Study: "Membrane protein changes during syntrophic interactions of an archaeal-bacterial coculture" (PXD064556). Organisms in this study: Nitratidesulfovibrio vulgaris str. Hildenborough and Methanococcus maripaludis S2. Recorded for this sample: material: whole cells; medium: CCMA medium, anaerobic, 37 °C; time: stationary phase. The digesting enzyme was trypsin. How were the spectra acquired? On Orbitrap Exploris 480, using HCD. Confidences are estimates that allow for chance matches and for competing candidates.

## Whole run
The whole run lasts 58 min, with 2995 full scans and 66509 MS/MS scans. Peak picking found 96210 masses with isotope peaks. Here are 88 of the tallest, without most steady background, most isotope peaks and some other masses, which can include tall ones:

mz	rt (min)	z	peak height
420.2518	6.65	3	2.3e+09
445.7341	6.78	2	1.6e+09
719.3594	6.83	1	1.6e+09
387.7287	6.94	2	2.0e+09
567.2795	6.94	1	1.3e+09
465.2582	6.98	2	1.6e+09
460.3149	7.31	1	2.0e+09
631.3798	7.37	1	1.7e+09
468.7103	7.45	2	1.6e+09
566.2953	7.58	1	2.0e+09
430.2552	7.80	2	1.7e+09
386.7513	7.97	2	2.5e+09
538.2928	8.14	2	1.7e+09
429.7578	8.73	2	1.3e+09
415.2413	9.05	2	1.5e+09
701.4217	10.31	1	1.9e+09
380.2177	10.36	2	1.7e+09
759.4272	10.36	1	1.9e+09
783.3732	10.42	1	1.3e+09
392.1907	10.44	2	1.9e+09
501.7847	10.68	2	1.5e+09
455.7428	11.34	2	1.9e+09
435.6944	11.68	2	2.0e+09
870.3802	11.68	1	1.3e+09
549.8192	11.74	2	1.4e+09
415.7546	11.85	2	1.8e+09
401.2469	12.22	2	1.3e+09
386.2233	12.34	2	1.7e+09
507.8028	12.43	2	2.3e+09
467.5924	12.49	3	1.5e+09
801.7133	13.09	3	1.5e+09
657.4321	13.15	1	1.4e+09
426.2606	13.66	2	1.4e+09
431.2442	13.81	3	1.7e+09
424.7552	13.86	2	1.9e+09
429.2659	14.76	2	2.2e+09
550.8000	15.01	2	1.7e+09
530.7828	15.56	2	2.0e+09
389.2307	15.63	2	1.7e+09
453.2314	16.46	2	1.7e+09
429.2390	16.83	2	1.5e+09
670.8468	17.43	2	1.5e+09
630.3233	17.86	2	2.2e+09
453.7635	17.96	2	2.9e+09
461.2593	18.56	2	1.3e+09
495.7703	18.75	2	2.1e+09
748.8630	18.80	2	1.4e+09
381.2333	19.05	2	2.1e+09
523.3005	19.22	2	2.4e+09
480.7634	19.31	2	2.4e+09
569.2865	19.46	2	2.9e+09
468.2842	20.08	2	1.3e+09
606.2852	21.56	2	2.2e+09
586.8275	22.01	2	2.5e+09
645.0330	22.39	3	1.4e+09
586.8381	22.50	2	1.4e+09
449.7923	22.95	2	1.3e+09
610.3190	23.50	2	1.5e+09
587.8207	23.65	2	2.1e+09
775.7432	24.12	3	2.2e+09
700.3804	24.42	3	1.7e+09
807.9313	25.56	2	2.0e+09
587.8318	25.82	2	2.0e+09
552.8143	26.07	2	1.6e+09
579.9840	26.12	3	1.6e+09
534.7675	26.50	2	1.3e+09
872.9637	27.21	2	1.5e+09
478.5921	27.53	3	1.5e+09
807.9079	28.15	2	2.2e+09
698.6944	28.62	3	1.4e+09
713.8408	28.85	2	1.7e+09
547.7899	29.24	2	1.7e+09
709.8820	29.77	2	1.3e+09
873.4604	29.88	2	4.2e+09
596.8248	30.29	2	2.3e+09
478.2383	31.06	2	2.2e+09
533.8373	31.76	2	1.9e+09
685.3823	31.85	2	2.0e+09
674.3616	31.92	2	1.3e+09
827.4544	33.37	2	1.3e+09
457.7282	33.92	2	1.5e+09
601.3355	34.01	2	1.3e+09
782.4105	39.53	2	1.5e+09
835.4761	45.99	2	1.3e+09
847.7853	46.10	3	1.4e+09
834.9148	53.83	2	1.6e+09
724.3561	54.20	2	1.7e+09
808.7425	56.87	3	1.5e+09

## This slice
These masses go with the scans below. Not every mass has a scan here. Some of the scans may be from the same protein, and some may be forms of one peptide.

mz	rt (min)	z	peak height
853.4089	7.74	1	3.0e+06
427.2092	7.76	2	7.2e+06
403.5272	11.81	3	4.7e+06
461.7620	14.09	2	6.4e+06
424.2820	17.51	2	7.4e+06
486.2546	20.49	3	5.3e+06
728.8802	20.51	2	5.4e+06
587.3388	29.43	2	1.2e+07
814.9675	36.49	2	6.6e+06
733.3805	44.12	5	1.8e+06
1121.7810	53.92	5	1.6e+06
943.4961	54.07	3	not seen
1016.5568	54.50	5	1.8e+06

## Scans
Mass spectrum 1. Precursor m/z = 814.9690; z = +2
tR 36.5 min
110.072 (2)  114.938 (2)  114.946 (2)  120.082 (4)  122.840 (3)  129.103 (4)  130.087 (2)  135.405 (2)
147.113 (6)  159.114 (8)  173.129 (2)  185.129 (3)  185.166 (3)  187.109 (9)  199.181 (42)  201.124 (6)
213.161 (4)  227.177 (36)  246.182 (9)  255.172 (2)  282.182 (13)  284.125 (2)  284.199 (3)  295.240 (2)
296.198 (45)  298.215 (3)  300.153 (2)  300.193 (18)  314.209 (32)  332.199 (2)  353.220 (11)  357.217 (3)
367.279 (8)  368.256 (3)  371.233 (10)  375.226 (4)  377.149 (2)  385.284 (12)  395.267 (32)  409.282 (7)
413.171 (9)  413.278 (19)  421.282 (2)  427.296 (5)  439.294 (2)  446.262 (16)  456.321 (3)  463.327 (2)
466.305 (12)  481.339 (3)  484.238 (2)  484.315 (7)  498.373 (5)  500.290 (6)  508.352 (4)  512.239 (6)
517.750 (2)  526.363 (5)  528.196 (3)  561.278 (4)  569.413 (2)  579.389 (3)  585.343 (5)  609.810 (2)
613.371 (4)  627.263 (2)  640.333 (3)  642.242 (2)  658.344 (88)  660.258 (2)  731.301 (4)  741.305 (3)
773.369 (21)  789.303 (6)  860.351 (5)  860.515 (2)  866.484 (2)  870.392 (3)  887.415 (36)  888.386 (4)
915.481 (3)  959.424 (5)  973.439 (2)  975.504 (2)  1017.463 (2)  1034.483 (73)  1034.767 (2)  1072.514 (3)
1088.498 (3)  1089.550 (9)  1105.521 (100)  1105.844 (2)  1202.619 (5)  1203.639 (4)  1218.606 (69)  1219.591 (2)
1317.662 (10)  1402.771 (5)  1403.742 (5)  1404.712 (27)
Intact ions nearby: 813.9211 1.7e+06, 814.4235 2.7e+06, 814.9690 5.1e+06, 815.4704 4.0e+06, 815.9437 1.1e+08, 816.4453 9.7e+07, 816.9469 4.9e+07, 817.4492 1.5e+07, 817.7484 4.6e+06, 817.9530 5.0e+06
Proposed peptides:
- IISLLNDGDESVILK, 90%
Peak identities: y(1) (147.113), y(9) (975.504), y(10) (1089.550), b(2) (227.177), b(3) (314.209), b(4) (427.296), y(1)-H2O (129.103), y(1)-NH3 (130.087), y(10)-NH3 (1072.514), b(3)-H2O (296.198), b(4)-H2O (409.282), a(2) (199.181)
Probable co-eluting peptide: LLSVLAFNDPDAEVK (2+), giving y(2) (246.182), y(3) (375.226), b(4) (413.278), y(4) (446.262), b(5) (526.363), y(6) (658.344), y(7) (773.369), y(8) (887.415), y(9) (1034.483), y(10) (1105.521), y(11) (1218.606), y(13) (1404.712)

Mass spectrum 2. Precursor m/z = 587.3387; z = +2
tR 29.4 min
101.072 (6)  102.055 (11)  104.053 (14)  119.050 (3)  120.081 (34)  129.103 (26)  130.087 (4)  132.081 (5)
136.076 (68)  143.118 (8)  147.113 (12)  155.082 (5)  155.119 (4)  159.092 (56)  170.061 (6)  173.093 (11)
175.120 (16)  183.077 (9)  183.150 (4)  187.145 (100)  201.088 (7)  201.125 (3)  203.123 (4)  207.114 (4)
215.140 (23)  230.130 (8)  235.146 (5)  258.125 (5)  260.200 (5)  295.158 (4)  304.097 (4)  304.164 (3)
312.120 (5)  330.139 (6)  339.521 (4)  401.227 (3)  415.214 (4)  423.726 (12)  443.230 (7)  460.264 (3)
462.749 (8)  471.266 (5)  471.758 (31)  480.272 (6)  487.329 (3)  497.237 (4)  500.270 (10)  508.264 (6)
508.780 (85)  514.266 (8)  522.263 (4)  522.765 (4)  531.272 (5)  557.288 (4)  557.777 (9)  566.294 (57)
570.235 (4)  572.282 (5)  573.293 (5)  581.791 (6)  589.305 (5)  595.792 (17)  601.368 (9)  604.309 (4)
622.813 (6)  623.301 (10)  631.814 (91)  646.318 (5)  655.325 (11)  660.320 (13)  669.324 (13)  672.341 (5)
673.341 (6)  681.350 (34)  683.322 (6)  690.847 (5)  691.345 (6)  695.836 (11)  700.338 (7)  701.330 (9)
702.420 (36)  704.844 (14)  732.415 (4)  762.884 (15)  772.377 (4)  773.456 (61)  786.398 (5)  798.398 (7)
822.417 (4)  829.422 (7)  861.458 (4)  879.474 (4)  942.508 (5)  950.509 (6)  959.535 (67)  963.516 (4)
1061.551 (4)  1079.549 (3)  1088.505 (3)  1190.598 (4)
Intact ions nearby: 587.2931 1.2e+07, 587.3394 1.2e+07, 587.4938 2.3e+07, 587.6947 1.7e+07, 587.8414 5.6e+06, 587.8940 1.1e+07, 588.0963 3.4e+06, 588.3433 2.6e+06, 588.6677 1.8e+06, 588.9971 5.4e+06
Proposed peptides:
- TLWATNNIIK, 99%
Peak identities: y(1) (147.113), y(2) (260.200), y(4) (487.329), y(5) (601.368), y(6) (702.420), y(7) (773.456), y(8) (959.535), y(8)^2 (480.272), b(2) (215.140), y(1)-H2O (129.103), y(1)-NH3 (130.087), y(8)-NH3 (942.508), y(8)-H2O^2 (471.266), y(8)-NH3^2 (471.758), a(2) (187.145), internal TNNI (443.230), imm. W (159.092)

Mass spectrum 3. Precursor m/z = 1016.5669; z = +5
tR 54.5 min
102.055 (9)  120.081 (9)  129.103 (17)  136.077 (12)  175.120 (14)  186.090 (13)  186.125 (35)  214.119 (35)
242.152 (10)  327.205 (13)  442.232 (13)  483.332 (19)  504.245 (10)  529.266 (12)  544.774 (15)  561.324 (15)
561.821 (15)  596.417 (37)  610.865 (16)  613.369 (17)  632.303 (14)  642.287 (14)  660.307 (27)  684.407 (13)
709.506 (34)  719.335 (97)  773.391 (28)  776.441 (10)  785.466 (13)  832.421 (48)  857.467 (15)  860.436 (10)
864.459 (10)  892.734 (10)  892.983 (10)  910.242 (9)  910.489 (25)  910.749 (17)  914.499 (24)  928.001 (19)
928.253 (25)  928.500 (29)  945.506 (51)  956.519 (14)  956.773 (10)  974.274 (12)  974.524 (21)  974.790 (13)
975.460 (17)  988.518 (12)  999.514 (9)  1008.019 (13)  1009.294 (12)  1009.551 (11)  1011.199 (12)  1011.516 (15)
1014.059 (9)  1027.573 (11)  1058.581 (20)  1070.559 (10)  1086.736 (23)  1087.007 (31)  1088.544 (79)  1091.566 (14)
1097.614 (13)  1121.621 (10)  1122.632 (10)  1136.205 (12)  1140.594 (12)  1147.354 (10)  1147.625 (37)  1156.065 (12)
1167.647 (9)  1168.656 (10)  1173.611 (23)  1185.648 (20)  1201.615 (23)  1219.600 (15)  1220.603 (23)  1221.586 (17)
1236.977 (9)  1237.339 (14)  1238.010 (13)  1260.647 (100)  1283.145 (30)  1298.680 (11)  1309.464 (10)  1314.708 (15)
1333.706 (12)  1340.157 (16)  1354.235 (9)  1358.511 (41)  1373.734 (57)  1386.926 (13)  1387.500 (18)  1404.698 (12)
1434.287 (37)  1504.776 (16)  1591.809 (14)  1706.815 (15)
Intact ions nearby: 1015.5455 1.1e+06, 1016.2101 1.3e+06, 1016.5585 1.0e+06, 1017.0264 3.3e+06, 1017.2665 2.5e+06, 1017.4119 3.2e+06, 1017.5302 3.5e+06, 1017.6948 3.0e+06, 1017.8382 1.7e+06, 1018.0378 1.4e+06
Proposed peptides: no reliable match
Part of the spectrum fits: NVLDSMISDILISQEAER (2+), giving y(1) (175.120), b(2) (214.119), b(3) (327.205), b(4) (442.232), y(4) (504.245), y(5) (632.303), b(6) (660.307), y(6) (719.335), b(7) (773.391), y(7) (832.421), y(8) (945.506), y(9) (1058.581), y(10) (1173.611), b(11) (1201.615), y(11) (1260.647), y(12) (1373.734), y(13) (1504.776), y(14) (1591.809)

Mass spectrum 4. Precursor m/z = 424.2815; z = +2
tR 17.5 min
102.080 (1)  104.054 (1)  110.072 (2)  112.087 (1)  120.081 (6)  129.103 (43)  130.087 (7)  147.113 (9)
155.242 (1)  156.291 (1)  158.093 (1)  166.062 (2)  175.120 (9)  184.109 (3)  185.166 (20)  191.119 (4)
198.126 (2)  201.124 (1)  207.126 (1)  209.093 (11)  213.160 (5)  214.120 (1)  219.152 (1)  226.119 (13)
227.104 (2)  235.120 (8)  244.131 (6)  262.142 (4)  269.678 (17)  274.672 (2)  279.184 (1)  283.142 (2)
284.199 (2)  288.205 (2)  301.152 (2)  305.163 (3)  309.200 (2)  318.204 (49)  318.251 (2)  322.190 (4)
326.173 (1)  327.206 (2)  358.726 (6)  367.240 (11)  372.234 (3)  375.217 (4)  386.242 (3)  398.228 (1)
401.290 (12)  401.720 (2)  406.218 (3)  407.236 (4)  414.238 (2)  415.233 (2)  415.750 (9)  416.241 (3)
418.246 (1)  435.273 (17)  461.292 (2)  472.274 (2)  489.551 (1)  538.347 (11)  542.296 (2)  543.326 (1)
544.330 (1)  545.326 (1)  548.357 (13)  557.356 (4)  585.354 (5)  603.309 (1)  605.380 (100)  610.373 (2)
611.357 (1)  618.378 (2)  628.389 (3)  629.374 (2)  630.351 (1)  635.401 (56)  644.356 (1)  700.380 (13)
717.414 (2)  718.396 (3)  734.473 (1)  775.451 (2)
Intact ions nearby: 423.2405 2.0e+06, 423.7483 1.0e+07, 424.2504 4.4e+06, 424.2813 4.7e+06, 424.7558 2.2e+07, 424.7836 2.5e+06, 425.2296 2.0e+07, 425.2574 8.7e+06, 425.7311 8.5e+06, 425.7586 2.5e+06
Proposed peptides:
- IVPHLLR, 98%
Peak identities: y(1) (175.120), y(2) (288.205), y(3) (401.290), y(4) (538.347), y(4)^2 (269.678), y(5) (635.401), y(5)^2 (318.204), y(6) (734.473), b(2) (213.160), y(1)-NH3 (158.093), y(5)-NH3 (618.378), a(2) (185.166), internal PHLL (461.292), imm. H (110.072), imm. R-NH3 (112.087)
Probable co-eluting peptide: DKGIIFR (2+), giving b(2) (244.131), b(3) (301.152), y(2) (322.190), b(4) (414.238), y(3) (435.273), y(4) (548.357), y(5) (605.380)

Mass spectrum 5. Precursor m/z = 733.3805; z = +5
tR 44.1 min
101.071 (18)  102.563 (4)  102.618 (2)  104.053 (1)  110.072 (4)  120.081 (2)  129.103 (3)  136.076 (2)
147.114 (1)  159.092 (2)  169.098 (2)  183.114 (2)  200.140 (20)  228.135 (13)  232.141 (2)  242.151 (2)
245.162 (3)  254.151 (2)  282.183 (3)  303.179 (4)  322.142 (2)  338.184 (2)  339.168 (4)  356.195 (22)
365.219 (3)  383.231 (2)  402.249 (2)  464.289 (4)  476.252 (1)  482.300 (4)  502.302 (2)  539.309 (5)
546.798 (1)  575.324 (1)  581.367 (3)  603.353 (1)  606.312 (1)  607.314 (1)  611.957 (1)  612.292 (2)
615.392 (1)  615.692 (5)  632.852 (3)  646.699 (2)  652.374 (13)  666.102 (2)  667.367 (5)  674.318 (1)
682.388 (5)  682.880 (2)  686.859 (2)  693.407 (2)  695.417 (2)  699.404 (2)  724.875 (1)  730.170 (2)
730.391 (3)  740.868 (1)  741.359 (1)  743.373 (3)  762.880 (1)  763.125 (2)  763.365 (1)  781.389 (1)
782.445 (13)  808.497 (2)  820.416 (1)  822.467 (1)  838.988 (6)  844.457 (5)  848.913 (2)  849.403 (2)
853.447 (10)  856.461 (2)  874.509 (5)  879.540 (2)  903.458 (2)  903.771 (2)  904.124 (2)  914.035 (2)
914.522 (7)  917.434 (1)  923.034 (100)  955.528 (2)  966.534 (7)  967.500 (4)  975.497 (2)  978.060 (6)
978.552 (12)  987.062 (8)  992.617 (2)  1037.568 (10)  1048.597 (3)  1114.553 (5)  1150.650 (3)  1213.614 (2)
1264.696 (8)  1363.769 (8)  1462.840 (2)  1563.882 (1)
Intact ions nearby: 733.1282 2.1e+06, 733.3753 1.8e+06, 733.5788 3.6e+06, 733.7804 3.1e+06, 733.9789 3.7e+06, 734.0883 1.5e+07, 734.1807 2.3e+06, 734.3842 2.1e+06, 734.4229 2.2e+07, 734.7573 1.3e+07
Proposed peptides:
- LRDSVGDIVHSWDSEHWLSKINLMNDLGNLAK, 45%
- LRDSVGDIVHSWDSEHWISKINLMNDLGNLAK, 45%
The I/L forms fit the peaks equally well.
Peak identities, taking the likeliest candidate: y(1) (147.114), y(5) (502.302), y(6) (615.392), y(8) (844.457), y(9) (975.497), y(15)^2 (822.467), y(23)^3 (903.458), b(7) (743.373), b(8) (856.461), b(9) (955.528), b(10)^2 (546.798), b(13)^2 (740.868), b(15)^2 (848.913), b(16)^2 (917.434), b(16)^3 (611.957), y(1)-H2O (129.103), y(2)-H2O (200.140), imm. M (104.053), imm. H (110.072), imm. W (159.092), b(16)^3 iso1 (612.292)
Probable co-eluting peptide: NLQPALTVVNLALWQHVAGR (3+), giving b(2) (228.135), y(2) (232.141), y(3) (303.179), b(3) (356.195), y(4) (402.249), y(5) (539.309), y(6) (667.367), y(7) (853.447), y(8) (966.534), y(9) (1037.568), y(10) (1150.650), y(11) (1264.696), y(12) (1363.769), y(13) (1462.840), y(14) (1563.882)

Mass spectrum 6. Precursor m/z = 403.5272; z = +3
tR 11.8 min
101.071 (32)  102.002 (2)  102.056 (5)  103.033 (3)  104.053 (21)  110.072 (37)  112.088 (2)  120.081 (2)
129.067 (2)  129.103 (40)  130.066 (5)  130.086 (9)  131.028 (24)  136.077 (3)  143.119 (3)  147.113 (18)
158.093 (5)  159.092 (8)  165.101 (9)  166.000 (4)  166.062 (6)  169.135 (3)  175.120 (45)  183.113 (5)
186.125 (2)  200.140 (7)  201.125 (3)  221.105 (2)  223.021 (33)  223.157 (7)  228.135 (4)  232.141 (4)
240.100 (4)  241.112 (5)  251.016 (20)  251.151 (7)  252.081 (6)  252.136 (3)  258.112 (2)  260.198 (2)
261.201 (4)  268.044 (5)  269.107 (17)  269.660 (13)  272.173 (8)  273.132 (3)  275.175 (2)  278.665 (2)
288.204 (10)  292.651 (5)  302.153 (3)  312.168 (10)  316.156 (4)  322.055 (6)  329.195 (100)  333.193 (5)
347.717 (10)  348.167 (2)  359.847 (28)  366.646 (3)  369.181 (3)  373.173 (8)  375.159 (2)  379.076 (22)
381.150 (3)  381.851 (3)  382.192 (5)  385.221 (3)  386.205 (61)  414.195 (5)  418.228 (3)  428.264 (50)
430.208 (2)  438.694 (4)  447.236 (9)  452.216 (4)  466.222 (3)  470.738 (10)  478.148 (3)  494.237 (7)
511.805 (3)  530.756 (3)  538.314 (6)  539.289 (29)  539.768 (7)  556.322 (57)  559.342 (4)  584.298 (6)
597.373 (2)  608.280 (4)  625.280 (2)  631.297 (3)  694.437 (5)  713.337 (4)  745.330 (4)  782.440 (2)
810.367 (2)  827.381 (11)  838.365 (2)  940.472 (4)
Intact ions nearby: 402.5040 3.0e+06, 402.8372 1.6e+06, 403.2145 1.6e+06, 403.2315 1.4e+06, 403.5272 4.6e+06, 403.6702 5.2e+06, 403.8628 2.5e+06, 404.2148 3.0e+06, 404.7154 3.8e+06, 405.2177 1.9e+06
Proposed peptides:
- MHLNEHNWK, 99%
Peak identities: y(1) (147.113), y(2) (333.193), y(3) (447.236), y(4) (584.298), y(4)^2 (292.651), y(5) (713.337), y(6) (827.381), y(6)^2 (414.195), y(7) (940.472), y(7)^2 (470.738), y(8)^3 (359.847), b(2) (269.107), b(3) (382.192), b(5) (625.280), b(7)^2 (438.694), y(1)-H2O (129.103), y(1)-NH3 (130.086), y(3)-NH3 (430.208), y(5)-H2O^2 (348.167), y(8)-NH3^2 (530.756), a(2) (241.112), imm. E (102.056), imm. M (104.053), imm. H (110.072), imm. W (159.092)

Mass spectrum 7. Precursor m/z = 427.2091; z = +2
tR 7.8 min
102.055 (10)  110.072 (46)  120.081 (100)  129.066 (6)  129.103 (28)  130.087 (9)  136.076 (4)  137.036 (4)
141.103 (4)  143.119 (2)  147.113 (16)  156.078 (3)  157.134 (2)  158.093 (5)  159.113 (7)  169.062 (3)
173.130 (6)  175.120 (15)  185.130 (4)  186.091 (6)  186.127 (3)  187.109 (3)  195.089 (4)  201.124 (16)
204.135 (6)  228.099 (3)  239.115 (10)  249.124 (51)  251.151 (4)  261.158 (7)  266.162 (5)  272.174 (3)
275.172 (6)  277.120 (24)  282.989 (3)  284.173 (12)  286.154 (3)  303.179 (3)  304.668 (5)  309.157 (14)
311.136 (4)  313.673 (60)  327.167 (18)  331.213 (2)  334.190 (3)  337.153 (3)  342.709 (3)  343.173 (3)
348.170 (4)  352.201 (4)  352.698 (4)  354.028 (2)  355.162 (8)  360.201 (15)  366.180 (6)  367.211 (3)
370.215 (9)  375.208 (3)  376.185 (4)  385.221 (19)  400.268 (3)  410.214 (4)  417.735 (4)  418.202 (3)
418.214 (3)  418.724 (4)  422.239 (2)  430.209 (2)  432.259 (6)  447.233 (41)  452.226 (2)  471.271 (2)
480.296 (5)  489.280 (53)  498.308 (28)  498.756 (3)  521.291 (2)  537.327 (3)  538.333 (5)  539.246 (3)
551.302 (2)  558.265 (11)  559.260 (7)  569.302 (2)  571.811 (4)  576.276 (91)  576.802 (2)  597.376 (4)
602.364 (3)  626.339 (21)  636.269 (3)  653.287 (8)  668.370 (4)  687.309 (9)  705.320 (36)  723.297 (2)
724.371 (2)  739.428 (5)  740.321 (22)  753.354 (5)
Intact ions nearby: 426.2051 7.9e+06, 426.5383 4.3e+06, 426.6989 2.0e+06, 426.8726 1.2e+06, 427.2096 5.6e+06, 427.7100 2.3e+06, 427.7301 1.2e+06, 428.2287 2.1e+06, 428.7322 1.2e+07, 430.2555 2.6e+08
Proposed peptides:
- LSNYDNK, 90%
Peak identities: y(1) (147.113), y(2) (261.158), y(3) (376.185), y(4) (539.246), y(5) (653.287), y(6) (740.321), b(2) (201.124), y(1)-H2O (129.103), y(1)-NH3 (130.087), y(5)-NH3 (636.269), y(6)-NH3 (723.297), a(2) (173.130), p-H2O^2 (418.202), imm. Y (136.076)
Probable co-eluting peptide: FEESGGAR (2+), giving y(1) (175.120), b(2) (277.120), y(3) (303.179), y(4) (360.201), y(5) (447.233), y(6) (576.276), y(7) (705.320)

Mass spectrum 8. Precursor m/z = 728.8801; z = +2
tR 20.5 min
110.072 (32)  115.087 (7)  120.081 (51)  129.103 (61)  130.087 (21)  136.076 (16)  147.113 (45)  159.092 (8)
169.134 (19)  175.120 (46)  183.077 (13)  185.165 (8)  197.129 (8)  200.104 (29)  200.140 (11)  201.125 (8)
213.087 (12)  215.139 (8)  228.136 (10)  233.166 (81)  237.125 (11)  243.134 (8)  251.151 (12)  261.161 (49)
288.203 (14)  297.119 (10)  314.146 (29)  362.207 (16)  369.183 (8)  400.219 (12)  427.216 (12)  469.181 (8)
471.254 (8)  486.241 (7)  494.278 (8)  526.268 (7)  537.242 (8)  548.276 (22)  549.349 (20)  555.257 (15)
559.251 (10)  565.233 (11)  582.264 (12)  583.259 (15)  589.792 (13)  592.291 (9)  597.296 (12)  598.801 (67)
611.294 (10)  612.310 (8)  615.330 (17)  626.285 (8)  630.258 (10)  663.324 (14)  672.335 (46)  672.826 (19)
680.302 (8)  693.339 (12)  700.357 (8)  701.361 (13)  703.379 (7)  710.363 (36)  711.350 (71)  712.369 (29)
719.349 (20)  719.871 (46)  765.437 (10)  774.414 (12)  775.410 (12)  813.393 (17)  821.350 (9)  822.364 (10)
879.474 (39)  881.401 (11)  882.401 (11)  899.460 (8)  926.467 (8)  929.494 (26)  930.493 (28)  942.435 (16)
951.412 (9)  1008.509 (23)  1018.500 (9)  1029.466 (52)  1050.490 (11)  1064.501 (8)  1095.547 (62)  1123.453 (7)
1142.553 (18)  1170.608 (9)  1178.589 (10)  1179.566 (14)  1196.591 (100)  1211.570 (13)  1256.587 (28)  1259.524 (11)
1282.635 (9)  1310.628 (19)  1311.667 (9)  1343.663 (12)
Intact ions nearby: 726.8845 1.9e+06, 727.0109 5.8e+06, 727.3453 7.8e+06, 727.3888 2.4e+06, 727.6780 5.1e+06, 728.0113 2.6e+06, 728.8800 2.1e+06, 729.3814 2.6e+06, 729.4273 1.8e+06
Proposed peptides:
- LFTSENTDRFVK, 99%
Peak identities: y(1) (147.113), y(4) (549.349), y(7) (879.474), y(8) (1008.509), y(9) (1095.547), y(9)^2 (548.276), y(10) (1196.591), y(10)^2 (598.801), y(11) (1343.663), y(11)^2 (672.335), b(2) (261.161), b(3) (362.207), b(9) (1064.501), b(10) (1211.570), b(11) (1310.628), y(1)-H2O (129.103), y(1)-NH3 (130.087), y(10)-H2O (1178.589), y(10)-NH3 (1179.566), y(10)-H2O^2 (589.792), y(11)-H2O^2 (663.324), a(2) (233.166), p-H2O^2 (719.871), imm. F (120.081)

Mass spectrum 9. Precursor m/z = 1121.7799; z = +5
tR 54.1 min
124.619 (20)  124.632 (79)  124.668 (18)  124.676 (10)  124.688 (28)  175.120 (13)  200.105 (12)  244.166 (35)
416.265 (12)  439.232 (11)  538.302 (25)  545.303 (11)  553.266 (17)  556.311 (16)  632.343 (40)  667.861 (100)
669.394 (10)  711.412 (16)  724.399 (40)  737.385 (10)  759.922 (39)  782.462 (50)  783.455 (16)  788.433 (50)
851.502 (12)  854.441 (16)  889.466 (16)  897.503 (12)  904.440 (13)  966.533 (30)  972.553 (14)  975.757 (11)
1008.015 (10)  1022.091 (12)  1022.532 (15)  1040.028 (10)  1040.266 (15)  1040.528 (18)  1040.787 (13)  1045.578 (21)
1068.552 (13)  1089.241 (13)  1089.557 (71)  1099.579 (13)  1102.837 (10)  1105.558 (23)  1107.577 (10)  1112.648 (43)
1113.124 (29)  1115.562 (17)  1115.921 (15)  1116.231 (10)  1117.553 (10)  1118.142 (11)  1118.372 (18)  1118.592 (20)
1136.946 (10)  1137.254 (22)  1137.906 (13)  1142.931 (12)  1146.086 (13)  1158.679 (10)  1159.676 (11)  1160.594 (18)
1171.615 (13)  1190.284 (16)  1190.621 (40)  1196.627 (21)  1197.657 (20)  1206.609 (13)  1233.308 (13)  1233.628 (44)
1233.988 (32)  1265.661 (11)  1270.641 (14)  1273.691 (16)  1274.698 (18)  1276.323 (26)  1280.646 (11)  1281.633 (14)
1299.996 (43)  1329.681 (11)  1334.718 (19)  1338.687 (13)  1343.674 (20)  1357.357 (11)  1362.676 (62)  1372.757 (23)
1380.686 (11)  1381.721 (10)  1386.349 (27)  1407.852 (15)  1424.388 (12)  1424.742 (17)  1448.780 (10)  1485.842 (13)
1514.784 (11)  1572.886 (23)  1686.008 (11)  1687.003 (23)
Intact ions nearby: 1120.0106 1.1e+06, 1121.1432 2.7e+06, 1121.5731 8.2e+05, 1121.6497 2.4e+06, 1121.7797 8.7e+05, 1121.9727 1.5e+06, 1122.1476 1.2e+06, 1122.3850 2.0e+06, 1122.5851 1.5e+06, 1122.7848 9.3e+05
Proposed peptides: no reliable match
Part of the spectrum fits: AGAVGTVISLVDIMQKLELQR (2+), giving y(1) (175.120), b(3) (200.105), y(3) (416.265), y(4) (545.303), b(7) (556.311), b(8) (669.394), y(8) (1045.578), y(10) (1273.691), y(11) (1372.757), y(12) (1485.842), y(13) (1572.886)

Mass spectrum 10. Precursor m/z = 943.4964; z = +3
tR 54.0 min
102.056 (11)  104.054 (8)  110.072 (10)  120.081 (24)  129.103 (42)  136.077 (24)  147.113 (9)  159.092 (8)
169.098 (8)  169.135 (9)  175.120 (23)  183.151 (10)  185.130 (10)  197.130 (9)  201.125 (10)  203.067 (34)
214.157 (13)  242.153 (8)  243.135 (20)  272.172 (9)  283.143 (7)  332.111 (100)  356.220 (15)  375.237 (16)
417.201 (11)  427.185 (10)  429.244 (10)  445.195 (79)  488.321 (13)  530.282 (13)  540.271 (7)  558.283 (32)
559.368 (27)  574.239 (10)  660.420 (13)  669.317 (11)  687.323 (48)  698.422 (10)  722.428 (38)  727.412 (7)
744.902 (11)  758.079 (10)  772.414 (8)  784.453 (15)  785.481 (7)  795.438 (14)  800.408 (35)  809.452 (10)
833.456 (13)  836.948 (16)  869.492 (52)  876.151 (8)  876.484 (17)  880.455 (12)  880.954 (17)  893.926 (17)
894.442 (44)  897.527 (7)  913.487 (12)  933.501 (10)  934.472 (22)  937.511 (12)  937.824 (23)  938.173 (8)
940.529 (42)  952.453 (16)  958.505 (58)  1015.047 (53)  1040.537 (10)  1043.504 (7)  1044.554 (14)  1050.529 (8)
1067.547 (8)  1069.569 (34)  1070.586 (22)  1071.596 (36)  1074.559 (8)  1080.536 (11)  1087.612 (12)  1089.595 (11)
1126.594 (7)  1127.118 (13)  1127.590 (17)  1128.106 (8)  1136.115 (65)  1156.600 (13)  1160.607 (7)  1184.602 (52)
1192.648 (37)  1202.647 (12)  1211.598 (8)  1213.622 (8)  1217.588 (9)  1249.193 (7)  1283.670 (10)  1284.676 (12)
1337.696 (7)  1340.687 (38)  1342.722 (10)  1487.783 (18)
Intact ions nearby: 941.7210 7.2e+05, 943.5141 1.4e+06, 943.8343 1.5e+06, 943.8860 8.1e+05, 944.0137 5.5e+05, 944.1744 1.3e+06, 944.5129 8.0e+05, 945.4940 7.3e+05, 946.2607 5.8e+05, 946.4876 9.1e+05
Proposed peptides:
- SDELLEIIKDGKFGVDEAFYALSIR, 99%
Peak identities: y(1) (175.120), y(3) (375.237), y(4) (488.321), y(6) (722.428), y(7) (869.492), y(8) (940.529), y(9) (1069.569), y(10) (1184.602), y(11) (1283.670), y(12) (1340.687), y(15)^2 (836.948), y(17)^2 (958.505), y(18)^2 (1015.047), y(19)^2 (1071.596), y(20)^2 (1136.115), y(21)^2 (1192.648), y(22)^2 (1249.193), y(23)^3 (876.151), b(2) (203.067), b(3) (332.111), b(4) (445.195), b(5) (558.283), b(6) (687.323), b(7) (800.408), b(8) (913.487), b(11) (1213.622), b(13)^2 (744.902), b(16)^2 (880.455), y(20)-H2O^2 (1127.118), y(20)-NH3^2 (1127.590), b(4)-H2O (427.185), b(5)-H2O (540.271), b(6)-H2O (669.317), a(4) (417.201), a(5) (530.282), a(7) (772.414), p-NH3^3 (937.824), internal AL (185.130), internal LS (201.125), internal EL (243.135), internal ELL (356.220), imm. E (102.056), imm. F (120.081), imm. Y (136.077), y(23)^3 iso1 (876.484), b(16)^2 iso1 (880.954), y(11) iso1 (1284.676)

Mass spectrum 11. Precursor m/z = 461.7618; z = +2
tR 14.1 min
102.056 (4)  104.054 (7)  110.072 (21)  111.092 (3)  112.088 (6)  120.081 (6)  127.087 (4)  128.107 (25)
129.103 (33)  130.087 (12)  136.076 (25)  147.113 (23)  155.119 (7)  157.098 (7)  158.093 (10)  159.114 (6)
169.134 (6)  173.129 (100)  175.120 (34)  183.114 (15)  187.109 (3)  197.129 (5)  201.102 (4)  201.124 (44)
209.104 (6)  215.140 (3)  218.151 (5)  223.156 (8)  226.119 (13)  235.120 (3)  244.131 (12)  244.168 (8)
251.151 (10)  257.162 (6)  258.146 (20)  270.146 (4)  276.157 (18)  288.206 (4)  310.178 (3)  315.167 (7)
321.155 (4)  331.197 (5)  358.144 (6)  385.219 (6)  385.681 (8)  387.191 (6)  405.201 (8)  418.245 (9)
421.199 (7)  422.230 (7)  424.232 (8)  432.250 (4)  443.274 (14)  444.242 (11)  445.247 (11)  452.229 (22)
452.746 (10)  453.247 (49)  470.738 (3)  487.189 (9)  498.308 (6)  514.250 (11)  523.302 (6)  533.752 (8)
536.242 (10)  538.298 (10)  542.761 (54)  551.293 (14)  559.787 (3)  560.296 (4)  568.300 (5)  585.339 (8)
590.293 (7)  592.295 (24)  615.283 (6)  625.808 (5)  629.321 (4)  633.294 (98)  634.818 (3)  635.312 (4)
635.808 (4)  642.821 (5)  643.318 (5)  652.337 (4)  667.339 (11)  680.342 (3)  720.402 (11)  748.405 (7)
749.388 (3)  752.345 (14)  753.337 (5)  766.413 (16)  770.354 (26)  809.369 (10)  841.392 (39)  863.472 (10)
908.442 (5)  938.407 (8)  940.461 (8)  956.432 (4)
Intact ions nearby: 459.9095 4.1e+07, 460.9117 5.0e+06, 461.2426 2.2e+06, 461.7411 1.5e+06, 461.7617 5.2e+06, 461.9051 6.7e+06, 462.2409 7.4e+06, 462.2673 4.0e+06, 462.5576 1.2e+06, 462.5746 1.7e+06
Proposed peptides: no reliable match
Part of the spectrum fits: VTVGSVAHPMEEK (3+), giving y(1) (147.113), b(2) (201.124), y(2) (276.157), b(5) (444.242), y(4) (536.242), y(5) (633.294), y(6) (770.354), y(7) (841.392), y(8) (940.461)

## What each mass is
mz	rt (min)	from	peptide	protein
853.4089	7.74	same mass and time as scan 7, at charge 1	LSNYDNK	HEAT repeat protein (Q6LYF8)
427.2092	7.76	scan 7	LSNYDNK	HEAT repeat protein (Q6LYF8)
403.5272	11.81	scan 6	MHLNEHNWK	HEAT repeat protein (Q6LYF8)
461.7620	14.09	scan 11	unlabelled	-
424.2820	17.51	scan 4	IVPHLLR	HEAT repeat protein (Q6LYF8)
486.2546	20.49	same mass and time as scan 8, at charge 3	LFTSENTDRFVK	HEAT repeat protein (Q6LYF8)
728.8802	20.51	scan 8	LFTSENTDRFVK	HEAT repeat protein (Q6LYF8)
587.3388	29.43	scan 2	TLWATNNIIK	HEAT repeat protein (Q6LYF8)
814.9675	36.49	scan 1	IISLLNDGDESVILK	HEAT repeat protein (Q6LYF8)
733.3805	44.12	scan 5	LRDSVGDIVHSWDSEHWLSKINLMNDLGNLAK (I or L uncertain)	HEAT repeat protein (Q6LYF8)
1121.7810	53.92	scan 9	unlabelled	-
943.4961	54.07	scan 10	SDELLEIIKDGKFGVDEAFYALSIR	HEAT repeat protein (Q6LYF8)
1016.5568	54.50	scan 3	unlabelled	-

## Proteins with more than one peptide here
- Scans 1, 2, 4, 5, 6, 7, 8 and 10: 8 peptides of HEAT repeat protein (MMP1033, Q6LYF8, Methanococcus maripaludis). These scans cover residues 58-67, 76-89, 242-253, 391-422, 645-653, 723-747 and 909-923 of its 976 residues.